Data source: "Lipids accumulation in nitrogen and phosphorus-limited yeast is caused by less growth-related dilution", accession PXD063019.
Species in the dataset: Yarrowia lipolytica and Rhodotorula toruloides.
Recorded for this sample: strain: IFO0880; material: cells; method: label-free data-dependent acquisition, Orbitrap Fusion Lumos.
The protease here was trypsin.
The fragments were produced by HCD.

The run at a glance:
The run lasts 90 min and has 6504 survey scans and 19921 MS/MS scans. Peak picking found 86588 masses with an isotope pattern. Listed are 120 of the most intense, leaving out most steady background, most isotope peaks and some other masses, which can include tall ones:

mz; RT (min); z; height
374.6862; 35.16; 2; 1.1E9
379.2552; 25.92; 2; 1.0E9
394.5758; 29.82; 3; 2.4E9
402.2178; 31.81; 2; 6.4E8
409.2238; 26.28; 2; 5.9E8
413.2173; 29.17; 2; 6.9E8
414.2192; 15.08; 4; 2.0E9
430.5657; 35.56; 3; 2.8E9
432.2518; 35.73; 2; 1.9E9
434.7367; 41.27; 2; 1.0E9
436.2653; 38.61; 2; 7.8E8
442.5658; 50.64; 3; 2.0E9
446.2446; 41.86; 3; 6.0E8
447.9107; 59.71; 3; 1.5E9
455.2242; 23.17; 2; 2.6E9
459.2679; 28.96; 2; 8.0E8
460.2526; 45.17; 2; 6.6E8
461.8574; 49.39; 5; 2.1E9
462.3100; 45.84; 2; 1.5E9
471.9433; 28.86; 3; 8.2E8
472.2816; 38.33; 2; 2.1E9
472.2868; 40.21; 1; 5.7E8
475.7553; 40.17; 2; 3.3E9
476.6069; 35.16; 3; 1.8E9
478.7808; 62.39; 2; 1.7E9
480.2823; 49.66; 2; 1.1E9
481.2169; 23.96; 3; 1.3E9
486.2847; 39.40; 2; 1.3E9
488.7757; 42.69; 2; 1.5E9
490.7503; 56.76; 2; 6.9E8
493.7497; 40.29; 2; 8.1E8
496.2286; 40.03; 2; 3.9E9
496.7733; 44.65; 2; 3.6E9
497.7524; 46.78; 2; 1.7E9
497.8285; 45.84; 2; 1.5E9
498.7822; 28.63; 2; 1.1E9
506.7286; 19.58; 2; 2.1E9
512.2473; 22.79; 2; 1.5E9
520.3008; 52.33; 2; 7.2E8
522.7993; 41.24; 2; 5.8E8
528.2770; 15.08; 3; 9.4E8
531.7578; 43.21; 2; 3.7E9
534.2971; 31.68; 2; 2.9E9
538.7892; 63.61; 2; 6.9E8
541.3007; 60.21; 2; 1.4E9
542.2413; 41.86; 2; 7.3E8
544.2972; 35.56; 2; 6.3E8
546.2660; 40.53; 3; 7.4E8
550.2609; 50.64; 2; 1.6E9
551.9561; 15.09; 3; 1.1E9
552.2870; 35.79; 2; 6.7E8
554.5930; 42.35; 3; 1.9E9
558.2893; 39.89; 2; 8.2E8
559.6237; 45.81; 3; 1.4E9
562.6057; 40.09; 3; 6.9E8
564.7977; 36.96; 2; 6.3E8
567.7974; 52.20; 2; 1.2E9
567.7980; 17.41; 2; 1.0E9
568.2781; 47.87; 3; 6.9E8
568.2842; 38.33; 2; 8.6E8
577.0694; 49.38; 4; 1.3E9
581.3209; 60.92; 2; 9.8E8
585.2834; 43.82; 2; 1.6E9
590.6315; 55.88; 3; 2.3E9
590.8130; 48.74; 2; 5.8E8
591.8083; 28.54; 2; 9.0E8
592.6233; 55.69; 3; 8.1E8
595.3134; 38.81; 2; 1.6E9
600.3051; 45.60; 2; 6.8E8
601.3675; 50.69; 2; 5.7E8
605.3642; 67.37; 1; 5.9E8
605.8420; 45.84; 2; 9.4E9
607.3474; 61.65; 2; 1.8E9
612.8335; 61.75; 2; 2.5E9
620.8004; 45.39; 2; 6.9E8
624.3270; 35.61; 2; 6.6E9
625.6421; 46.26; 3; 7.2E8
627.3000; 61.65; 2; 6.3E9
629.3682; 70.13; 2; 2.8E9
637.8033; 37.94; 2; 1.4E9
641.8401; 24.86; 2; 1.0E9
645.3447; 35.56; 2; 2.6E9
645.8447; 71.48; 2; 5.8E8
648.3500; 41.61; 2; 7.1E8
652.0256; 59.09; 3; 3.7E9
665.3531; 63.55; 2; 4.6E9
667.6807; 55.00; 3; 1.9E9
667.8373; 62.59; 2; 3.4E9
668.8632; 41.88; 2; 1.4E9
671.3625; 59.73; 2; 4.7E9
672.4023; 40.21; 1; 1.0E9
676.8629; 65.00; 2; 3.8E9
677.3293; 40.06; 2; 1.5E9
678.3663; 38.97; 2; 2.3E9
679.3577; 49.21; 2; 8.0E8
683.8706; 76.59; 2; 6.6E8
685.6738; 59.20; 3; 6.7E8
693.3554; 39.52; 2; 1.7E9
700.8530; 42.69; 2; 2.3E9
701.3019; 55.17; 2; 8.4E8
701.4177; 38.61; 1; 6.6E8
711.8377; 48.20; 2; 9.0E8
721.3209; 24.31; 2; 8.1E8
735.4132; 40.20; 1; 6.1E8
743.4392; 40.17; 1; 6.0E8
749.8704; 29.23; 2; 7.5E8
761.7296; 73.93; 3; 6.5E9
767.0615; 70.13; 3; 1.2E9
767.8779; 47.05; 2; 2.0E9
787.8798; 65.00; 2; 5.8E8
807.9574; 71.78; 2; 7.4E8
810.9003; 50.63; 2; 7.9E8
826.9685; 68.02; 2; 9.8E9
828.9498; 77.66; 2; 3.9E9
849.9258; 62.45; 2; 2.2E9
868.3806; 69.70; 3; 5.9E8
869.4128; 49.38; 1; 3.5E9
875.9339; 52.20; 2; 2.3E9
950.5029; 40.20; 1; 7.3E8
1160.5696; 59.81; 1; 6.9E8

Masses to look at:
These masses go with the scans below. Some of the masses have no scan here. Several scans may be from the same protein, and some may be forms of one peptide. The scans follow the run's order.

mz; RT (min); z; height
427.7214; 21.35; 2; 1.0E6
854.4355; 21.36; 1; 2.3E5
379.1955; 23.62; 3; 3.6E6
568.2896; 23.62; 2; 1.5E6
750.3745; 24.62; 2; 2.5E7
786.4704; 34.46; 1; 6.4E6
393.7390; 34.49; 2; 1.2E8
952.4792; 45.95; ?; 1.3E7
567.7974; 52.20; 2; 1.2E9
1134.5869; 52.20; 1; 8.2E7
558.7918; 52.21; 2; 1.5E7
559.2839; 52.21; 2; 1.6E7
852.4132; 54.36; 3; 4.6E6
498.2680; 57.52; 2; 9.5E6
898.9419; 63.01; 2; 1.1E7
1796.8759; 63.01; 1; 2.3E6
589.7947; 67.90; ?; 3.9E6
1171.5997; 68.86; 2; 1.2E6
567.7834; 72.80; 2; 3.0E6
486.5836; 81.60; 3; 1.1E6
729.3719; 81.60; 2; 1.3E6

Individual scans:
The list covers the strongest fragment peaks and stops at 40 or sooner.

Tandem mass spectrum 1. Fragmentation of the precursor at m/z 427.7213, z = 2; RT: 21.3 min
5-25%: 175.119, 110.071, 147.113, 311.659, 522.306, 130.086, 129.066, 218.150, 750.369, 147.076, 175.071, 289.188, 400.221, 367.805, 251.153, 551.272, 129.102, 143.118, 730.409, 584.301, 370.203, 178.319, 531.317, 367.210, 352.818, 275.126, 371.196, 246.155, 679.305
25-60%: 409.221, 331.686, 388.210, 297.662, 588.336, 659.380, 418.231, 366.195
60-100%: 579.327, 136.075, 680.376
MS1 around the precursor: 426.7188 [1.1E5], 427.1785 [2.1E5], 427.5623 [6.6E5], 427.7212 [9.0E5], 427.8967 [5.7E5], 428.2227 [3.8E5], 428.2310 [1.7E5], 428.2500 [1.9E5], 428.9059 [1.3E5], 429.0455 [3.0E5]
Possible sequences:
1. SSTGLYAR [95%]
Protein: DHS-like NAD/FAD-binding domain-containing protein (AAT19DRAFT_16240, A0A2T0A638)
Fragment ions: 136.08 (imm Y), 147.08 (a2), 175.07 (b2), 175.12 (y1), 246.16 (y2), 331.69 (y6-H2O^2), 409.22 (y3), 522.31 (y4), 579.33 (y5), 680.38 (y6)
Looks chimeric with: LHHYAAGIEAAK (3+), giving 147.11 (y1), 218.15 (y2), 251.15 (b2), 289.19 (y3), 388.21 (b3), 418.23 (y4), 531.32 (y5), 551.27 (b4), 588.34 (y6), 730.41 (y8), 750.37 (b7)

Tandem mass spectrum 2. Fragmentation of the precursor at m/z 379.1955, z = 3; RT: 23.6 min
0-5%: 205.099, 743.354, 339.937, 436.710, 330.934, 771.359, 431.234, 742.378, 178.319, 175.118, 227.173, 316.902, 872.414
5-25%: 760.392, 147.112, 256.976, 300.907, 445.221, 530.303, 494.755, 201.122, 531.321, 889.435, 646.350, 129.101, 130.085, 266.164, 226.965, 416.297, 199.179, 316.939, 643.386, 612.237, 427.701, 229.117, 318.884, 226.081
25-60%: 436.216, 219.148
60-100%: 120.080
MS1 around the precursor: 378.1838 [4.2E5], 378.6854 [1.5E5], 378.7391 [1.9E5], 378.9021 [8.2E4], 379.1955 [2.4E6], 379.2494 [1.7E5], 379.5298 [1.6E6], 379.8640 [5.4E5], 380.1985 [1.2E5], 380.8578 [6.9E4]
Possible sequences:
1. FVENDDRIK [99%]
Protein: RHTO0S01e07140g1_1 (RHTO0S_01e07140g, A0A061AM40)
Fragment ions: 120.08 (imm F), 129.10 (y1-H2O), 130.09 (y1-NH3), 147.11 (y1), 201.12 (VE-CO internal), 219.15 (a2), 229.12 (VE internal), 266.16 (y4^2), 416.30 (y3), 436.22 (y7-H2O^2), 436.71 (y7-NH3^2), 445.22 (y7^2), 494.76 (y8^2), 531.32 (y4), 646.35 (y5), 742.38 (y6-H2O), 760.39 (y6), 872.41 (y7-NH3), 889.44 (y7)

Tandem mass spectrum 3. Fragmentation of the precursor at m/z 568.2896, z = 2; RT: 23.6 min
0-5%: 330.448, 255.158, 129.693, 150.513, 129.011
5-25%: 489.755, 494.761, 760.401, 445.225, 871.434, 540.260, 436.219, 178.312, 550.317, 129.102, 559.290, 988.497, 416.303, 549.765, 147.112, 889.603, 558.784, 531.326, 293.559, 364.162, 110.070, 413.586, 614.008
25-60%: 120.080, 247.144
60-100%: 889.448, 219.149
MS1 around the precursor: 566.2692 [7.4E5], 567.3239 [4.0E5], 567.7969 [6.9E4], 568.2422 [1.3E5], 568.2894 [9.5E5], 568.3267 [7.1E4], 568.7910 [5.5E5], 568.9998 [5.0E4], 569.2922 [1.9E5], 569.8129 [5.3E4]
Same neutral mass as scan 2, at another charge and at about the same time. Recurring here: that scan's y1, y3, y4, y6, y7, y7^2 and y8^2.
Possible sequences:
1. FVENDDRIK [99%]
Protein: RHTO0S01e07140g1_1 (RHTO0S_01e07140g, A0A061AM40)
Fragment ions: 120.08 (imm F), 129.10 (y1-H2O), 147.11 (y1), 219.15 (a2), 247.14 (b2), 416.30 (y3), 436.22 (y7-H2O^2), 445.23 (y7^2), 494.76 (y8^2), 531.33 (y4), 559.29 (prec-H2O^2), 760.40 (y6), 871.43 (y7-H2O), 889.45 (y7), 988.50 (y8)

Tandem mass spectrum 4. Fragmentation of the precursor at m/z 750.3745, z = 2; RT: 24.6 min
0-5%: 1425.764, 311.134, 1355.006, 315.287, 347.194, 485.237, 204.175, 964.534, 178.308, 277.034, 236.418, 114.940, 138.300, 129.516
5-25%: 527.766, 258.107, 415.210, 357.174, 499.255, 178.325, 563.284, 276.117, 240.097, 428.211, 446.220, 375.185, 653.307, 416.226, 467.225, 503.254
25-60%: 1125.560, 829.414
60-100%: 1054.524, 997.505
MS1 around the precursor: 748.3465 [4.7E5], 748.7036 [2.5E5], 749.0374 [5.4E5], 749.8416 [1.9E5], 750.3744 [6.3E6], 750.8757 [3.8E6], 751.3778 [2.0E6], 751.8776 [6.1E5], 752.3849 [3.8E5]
Possible sequences:
1. SSTVAGPAPTQSPGSR [90%]
Protein: Alpha/Beta hydrolase fold (FGENESH: predicted gene_1.489, A0A0K3C726)
Fragment ions: 258.11 (b3-H2O), 276.12 (b3), 347.19 (a4), 357.17 (b4-H2O), 375.19 (b4), 415.21 (y8^2), 416.23 (y4), 428.21 (b5-H2O), 446.22 (b5), 485.24 (b6-H2O), 499.26 (y10^2), 527.77 (y11^2), 563.28 (y12^2), 829.41 (y8), 1054.52 (y11), 1125.56 (y12)

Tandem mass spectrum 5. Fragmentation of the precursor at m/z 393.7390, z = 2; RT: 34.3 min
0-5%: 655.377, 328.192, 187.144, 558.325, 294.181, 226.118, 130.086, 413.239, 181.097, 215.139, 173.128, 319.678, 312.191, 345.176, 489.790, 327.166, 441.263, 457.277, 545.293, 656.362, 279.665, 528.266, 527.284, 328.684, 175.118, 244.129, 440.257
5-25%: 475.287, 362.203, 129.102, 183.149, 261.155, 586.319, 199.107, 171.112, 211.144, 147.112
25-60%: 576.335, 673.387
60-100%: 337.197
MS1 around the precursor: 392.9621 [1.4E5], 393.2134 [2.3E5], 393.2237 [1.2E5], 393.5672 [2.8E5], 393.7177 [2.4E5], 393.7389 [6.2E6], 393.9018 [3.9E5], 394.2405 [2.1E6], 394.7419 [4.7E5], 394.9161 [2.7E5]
Possible sequences:
1. LPTLTNK [95%]
Protein: Hsp70 protein-domain containing protein (FGENESH: predicted gene_3.284, A0A0K3CBG2)
Fragment ions: 129.10 (y1-H2O), 130.09 (y1-NH3), 147.11 (y1), 171.11 (PT-CO internal), 181.10 (PT-H2O internal), 183.15 (a2), 187.14 (TL-CO internal), 199.11 (PT internal), 211.14 (b2), 215.14 (TL internal), 244.13 (y2-NH3), 261.16 (y2), 279.67 (y5-H2O^2), 294.18 (b3-H2O), 312.19 (b3), 328.19 (y6-H2O^2), 328.68 (y6-NH3^2), 337.20 (y6^2), 345.18 (y3-NH3), 362.20 (y3), 413.24 (PTLT internal), 457.28 (y4-H2O), 475.29 (y4), 527.28 (PTLTN internal), 558.33 (y5-H2O), 576.34 (y5), 655.38 (y6-H2O), 656.36 (y6-NH3), 673.39 (y6)

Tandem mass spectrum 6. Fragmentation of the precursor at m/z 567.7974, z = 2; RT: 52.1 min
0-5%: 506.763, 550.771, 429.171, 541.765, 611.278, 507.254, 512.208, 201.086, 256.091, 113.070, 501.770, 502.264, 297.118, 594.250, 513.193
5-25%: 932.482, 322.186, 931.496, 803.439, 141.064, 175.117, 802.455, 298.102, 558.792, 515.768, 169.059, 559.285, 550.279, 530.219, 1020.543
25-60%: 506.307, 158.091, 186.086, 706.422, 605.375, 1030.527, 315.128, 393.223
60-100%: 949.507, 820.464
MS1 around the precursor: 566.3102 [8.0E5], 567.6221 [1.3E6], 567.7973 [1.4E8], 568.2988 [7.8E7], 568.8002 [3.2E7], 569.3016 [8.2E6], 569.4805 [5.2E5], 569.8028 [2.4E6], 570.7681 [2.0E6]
Possible sequences:
1. NAENTVLAFR [99%]
Protein: Hsp70 protein-domain containing protein (FGENESH: predicted gene_3.284, A0A0K3CBG2)
Fragment ions: 158.09 (a2), 169.06 (b2-NH3), 175.12 (y1), 186.09 (b2), 201.09 (AE internal), 297.12 (b3-H2O), 298.10 (b3-NH3), 315.13 (b3), 322.19 (y2), 393.22 (y3), 429.17 (b4), 501.77 (y9-H2O^2), 502.26 (y9-NH3^2), 506.31 (y4), 512.21 (b5-H2O), 513.19 (b5-NH3), 530.22 (b5), 558.79 (prec-H2O^2), 559.29 (prec-NH3^2), 605.38 (y5), 611.28 (b6-H2O), 706.42 (y6), 802.46 (y7-H2O), 803.44 (y7-NH3), 820.46 (y7), 931.50 (y8-H2O), 932.48 (y8-NH3), 949.51 (y8), 1020.54 (y9)

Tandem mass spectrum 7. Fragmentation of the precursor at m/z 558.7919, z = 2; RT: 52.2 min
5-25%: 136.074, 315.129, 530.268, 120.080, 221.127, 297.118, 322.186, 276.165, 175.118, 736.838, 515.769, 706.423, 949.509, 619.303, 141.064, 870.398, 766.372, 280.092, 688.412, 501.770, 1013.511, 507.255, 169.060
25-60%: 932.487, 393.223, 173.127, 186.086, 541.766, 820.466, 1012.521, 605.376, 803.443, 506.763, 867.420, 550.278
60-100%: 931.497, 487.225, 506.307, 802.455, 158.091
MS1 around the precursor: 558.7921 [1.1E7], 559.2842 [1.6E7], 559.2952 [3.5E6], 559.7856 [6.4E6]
Against scan 6, this peptide measures about 18.01 Da lighter. The peaks in common include that scan's b2, y1, y2, y3, y4, y5, y6 and y7. Shifted by that mass: that scan's b3 to 297.12, y8 to 931.50.
Possible sequences:
1. NAE[-18.0106]NTVLAFR [90%]
Protein: Hsp70 protein-domain containing protein (FGENESH: predicted gene_3.284, A0A0K3CBG2)
Fragment ions: 120.08 (imm F), 158.09 (a2), 169.06 (b2-NH3), 175.12 (y1), 186.09 (b2), 280.09 (b3-NH3), 297.12 (b3), 322.19 (y2), 393.22 (y3), 501.77 (y9^2), 506.31 (y4), 550.28 (prec-NH3^2), 605.38 (y5), 688.41 (y6-H2O), 706.42 (y6), 802.46 (y7-H2O), 803.44 (y7-NH3), 820.47 (y7), 931.50 (y8)

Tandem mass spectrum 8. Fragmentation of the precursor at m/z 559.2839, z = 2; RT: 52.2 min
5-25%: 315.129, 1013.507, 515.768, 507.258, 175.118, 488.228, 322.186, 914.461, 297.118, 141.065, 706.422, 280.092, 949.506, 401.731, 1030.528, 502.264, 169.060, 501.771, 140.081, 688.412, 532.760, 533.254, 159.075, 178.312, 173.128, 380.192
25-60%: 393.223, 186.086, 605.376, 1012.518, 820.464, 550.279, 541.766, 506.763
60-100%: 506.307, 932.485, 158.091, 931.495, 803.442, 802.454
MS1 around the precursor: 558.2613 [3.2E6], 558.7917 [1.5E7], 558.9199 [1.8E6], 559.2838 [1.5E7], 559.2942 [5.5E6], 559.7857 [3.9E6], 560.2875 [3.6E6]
Compared with scan 6, this peptide measures about 17.03 Da lighter. Shared peaks include scan 6's b2, b3, y1, y2, y3, y4, y5 and y6. Moved by the same mass: that scan's y7 to 803.44, y8 to 932.49.
Possible sequences:
1. NAEN[-17.0265]TVLAFR [75%]
Protein: Hsp70 protein-domain containing protein (FGENESH: predicted gene_3.284, A0A0K3CBG2), if the peptide is right
Fragment ions: 158.09 (a2), 169.06 (b2-NH3), 175.12 (y1), 186.09 (b2), 297.12 (b3-H2O), 315.13 (b3), 322.19 (y2), 393.22 (y3), 502.26 (y9^2), 506.31 (y4), 550.28 (prec-H2O^2), 605.38 (y5), 688.41 (y6-H2O), 706.42 (y6), 803.44 (y7), 932.49 (y8)

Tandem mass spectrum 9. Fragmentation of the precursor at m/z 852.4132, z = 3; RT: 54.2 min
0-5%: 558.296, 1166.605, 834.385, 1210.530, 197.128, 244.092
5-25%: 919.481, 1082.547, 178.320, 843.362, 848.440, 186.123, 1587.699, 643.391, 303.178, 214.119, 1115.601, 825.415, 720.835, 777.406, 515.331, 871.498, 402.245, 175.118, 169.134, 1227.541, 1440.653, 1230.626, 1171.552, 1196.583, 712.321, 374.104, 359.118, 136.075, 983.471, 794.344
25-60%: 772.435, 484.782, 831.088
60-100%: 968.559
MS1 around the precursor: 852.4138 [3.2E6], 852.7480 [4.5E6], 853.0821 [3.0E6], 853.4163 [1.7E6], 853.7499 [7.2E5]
Possible sequences:
1. NVAQNHLAAYNEDM[+15.9949]PVEQLVQR [99%]
Protein: RHTO0S24e00738g1_1 (RHTO0S_24e00738g, A0A061BGW1)
Fragment ions: 136.08 (imm Y), 169.13 (PV-CO internal), 175.12 (y1), 186.12 (a2), 197.13 (PV internal), 214.12 (b2), 244.09 (NE internal), 303.18 (y2), 359.12 (NED internal), 402.25 (y3), 484.78 (y8^2), 515.33 (y4), 558.30 (y9^2), 643.39 (y5), 712.32 (b13-NH3^2), 720.84 (b13^2), 772.44 (y6), 777.41 (b7), 794.34 (b14^2), 831.09 (prec-CH4SO^3), 848.44 (b8), 871.50 (y7), 919.48 (b9), 968.56 (y8), 1082.55 (b10), 1115.60 (y9), 1171.55 (y20^2), 1196.58 (b11), 1230.63 (y10), 1440.65 (b13), 1587.70 (b14)

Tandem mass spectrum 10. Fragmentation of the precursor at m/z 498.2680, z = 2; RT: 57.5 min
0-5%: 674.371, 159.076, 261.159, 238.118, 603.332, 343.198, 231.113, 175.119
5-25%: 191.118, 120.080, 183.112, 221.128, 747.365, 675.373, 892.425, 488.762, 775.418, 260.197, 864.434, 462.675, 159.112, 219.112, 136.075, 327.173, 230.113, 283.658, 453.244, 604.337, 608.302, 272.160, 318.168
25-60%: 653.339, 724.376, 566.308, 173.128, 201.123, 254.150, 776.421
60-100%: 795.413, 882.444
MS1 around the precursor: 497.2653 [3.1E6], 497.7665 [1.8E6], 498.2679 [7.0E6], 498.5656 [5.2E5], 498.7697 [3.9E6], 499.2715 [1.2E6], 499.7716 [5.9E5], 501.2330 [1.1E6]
Possible sequences:
1. LSAASPFFR [99%]
Protein: Alpha/Beta hydrolase fold (FGENESH: predicted gene_1.489, A0A0K3C726)
Fragment ions: 120.08 (imm F), 159.08 (SA internal), 173.13 (a2), 175.12 (y1), 183.11 (b2-H2O), 201.12 (b2), 230.11 (SAA internal), 254.15 (b3-H2O), 272.16 (b3), 283.66 (y4^2), 318.17 (y5-H2O^2), 327.17 (y5^2), 343.20 (b4), 566.31 (y4), 653.34 (y5), 724.38 (y6), 795.41 (y7), 864.43 (y8-H2O), 882.44 (y8)

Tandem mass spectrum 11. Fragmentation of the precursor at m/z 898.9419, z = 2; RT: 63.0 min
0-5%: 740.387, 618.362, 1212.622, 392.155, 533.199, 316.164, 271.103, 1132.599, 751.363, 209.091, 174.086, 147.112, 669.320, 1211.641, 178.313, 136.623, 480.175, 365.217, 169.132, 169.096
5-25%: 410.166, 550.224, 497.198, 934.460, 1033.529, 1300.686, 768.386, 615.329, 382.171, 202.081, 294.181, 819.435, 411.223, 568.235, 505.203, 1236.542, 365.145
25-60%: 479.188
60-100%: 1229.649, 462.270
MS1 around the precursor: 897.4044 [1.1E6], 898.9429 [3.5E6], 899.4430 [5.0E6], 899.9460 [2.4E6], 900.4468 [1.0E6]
Possible sequences:
1. [-17.0265]-QPSNSAPVVDSNGVPAFK [99%]
Protein: Hsp70 protein-domain containing protein (FGENESH: predicted gene_3.284, A0A0K3CBG2)
Fragment ions: 147.11 (y1), 169.10 (AP internal), 174.09 (SN-CO internal), 202.08 (SN internal), 209.09 (b2), 294.18 (y2), 316.16 (PAF internal), 365.22 (y3), 382.17 (a4), 392.16 (b4-H2O), 410.17 (b4), 411.22 (PVVD internal), 462.27 (y4), 479.19 (b5-H2O), 480.18 (b5-NH3), 497.20 (b5), 550.22 (b6-H2O), 568.24 (b6), 615.33 (y12^2), 618.36 (y6), 819.44 (y8), 934.46 (y9), 1033.53 (y10), 1132.60 (y11), 1211.64 (y12-H2O), 1212.62 (y12-NH3), 1229.65 (y12), 1236.54 (b13), 1300.69 (y13)

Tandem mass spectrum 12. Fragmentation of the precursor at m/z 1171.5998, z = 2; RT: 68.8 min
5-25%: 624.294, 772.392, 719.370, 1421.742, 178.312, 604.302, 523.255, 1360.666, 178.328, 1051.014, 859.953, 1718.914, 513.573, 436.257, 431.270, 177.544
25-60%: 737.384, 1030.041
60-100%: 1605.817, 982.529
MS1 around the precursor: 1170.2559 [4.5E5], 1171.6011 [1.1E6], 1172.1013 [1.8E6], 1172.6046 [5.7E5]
Possible sequences:
1. PADPAATLPSPVQDPLPAPASSSR [90%]
Protein: [histone H3]-trimethyl-L-lysine(9) demethylase (FGENESH: predicted gene_4.59, A0A0K3CCW9)
Fragment ions: 523.26 (b6), 604.30 (y6), 624.29 (b7), 719.37 (b8-H2O), 737.38 (b8), 772.39 (y8), 859.95 (y17^2), 982.53 (y10), 1030.04 (y21^2), 1360.67 (b14), 1421.74 (y14), 1605.82 (y16), 1718.91 (y17)

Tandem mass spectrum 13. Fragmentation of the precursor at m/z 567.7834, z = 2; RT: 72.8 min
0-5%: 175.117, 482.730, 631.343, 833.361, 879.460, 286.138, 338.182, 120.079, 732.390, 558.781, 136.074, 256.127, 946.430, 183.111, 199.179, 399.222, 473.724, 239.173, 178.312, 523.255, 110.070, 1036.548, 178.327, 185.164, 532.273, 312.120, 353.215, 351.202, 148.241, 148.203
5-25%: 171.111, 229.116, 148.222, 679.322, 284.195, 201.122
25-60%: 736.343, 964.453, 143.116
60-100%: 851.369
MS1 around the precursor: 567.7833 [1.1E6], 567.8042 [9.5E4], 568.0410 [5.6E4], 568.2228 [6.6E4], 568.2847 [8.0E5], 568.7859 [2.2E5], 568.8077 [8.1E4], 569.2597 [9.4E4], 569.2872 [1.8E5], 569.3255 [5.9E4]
Possible sequences:
1. GLIDGLC[+125.0477]YR [99%]
Protein: RHTO0S01e07140g1_1 (RHTO0S_01e07140g, A0A061AM40)
Fragment ions: 136.07 (imm Y), 143.12 (a2), 171.11 (b2), 175.12 (y1), 201.12 (ID-CO internal), 229.12 (ID internal), 284.20 (b3), 286.14 (IDG internal), 338.18 (y2), 399.22 (b4), 473.72 (y7-H2O^2), 482.73 (y7^2), 558.78 (prec-H2O^2), 679.32 (y4), 736.34 (y5), 833.36 (y6-H2O), 851.37 (y6), 964.45 (y7)

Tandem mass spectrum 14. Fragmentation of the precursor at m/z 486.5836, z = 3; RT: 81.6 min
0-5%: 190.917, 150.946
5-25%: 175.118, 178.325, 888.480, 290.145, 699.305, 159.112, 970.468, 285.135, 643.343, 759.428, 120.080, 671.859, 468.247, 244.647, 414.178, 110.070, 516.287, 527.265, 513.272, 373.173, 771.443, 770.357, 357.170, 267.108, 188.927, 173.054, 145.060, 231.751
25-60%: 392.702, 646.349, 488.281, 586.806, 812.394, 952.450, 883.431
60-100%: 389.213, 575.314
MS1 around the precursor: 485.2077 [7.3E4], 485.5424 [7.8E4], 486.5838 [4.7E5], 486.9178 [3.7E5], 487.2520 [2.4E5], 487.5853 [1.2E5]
Possible sequences:
1. DGLFHELASVVDR [99%]
Protein: Hsp70 protein-domain containing protein (FGENESH: predicted gene_3.284, A0A0K3CBG2)
Fragment ions: 110.07 (imm H), 120.08 (imm F), 145.06 (a2), 173.05 (b2), 175.12 (y1), 244.65 (y4^2), 267.11 (HE internal), 285.14 (FH internal), 290.15 (y2), 389.21 (y3), 414.18 (FHE internal), 488.28 (y4), 513.27 (y9^2), 575.31 (y5), 586.81 (y10^2), 643.34 (y11^2), 646.35 (y6), 671.86 (y12^2), 699.31 (b6), 759.43 (y7), 812.39 (b7), 883.43 (b8), 888.48 (y8), 952.45 (b9-H2O), 970.47 (b9)

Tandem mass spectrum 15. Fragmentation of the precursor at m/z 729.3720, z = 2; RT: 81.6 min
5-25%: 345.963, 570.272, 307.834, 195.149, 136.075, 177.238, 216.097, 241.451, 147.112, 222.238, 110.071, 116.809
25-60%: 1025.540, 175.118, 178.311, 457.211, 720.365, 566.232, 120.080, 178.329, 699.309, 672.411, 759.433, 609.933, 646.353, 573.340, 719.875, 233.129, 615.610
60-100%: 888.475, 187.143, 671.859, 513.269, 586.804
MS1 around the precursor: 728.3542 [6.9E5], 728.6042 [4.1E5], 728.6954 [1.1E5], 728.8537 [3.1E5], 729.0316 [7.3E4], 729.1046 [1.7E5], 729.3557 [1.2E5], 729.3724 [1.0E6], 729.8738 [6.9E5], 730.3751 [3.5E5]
The same neutral mass as scan 14, at another charge and at about the same time. The peaks in common include scan 14's b6, y1, y6, y7, y8, y9^2, y10^2 and y12^2.
Possible sequences:
1. DGLFHELASVVDR [99%]
Protein: Hsp70 protein-domain containing protein (FGENESH: predicted gene_3.284, A0A0K3CBG2)
Fragment ions: 110.07 (imm H), 120.08 (imm F), 175.12 (y1), 513.27 (y9^2), 570.27 (b5), 586.80 (y10^2), 646.35 (y6), 671.86 (y12^2), 699.31 (b6), 720.37 (prec-H2O^2), 759.43 (y7), 888.48 (y8), 1025.54 (y9)

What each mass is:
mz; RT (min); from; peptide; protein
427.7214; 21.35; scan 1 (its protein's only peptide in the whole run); SSTGLYAR; DHS-like NAD/FAD-binding domain-containing protein (A0A2T0A638) (rests on one peptide)
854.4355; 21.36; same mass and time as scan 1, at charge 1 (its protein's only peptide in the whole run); SSTGLYAR; DHS-like NAD/FAD-binding domain-containing protein (A0A2T0A638) (rests on one peptide)
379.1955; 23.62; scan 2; FVENDDRIK; RHTO0S01e07140g1_1 (A0A061AM40)
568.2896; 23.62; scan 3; FVENDDRIK; RHTO0S01e07140g1_1 (A0A061AM40)
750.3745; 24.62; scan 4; SSTVAGPAPTQSPGSR; Alpha/Beta hydrolase fold (A0A0K3C726)
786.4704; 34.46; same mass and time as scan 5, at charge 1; LPTLTNK; Hsp70 protein-domain containing protein (A0A0K3CBG2)
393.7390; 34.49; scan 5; LPTLTNK; Hsp70 protein-domain containing protein (A0A0K3CBG2)
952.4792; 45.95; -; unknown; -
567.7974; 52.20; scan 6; NAENTVLAFR; Hsp70 protein-domain containing protein (A0A0K3CBG2)
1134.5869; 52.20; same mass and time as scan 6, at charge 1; NAENTVLAFR; Hsp70 protein-domain containing protein (A0A0K3CBG2)
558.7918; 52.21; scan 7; NAE[-18.0106]NTVLAFR; Hsp70 protein-domain containing protein (A0A0K3CBG2)
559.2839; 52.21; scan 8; NAEN[-17.0265]TVLAFR (uncertain); Hsp70 protein-domain containing protein (A0A0K3CBG2), if the peptide is right
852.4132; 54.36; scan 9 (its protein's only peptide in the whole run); NVAQNHLAAYNEDM[+15.9949]PVEQLVQR; RHTO0S24e00738g1_1 (A0A061BGW1) (rests on one peptide)
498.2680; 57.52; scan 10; LSAASPFFR; Alpha/Beta hydrolase fold (A0A0K3C726)
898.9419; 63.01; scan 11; [-17.0265]-QPSNSAPVVDSNGVPAFK; Hsp70 protein-domain containing protein (A0A0K3CBG2)
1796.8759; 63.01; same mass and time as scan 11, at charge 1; [-17.0265]-QPSNSAPVVDSNGVPAFK; Hsp70 protein-domain containing protein (A0A0K3CBG2)
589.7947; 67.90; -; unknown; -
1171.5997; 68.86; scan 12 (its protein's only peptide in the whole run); PADPAATLPSPVQDPLPAPASSSR; [histone H3]-trimethyl-L-lysine(9) demethylase (A0A0K3CCW9) (rests on one peptide)
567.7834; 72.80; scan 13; GLIDGLC[+125.0477]YR; RHTO0S01e07140g1_1 (A0A061AM40)
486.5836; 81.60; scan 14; DGLFHELASVVDR; Hsp70 protein-domain containing protein (A0A0K3CBG2)
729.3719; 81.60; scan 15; DGLFHELASVVDR; Hsp70 protein-domain containing protein (A0A0K3CBG2)

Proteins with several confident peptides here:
- Scans 2, 3 and 13: 2 peptides of RHTO0S01e07140g1_1 (RHTO0S_01e07140g, A0A061AM40). These scans cover residues 134-142 and 322-330 of its 929 residues.
- Scans 4 and 10: 2 peptides of Alpha/Beta hydrolase fold (FGENESH: predicted gene_1.489, A0A0K3C726). These scans cover residues 592-600 and 688-703 of its 774 residues.
- Scans 5, 6, 7, 11, 14 and 15: 4 peptides of Hsp70 protein-domain containing protein (FGENESH: predicted gene_3.284, A0A0K3CBG2). These scans cover residues 104-113, 128-145, 262-274 and 392-398 of its 627 residues. Scan 8 may belong here too.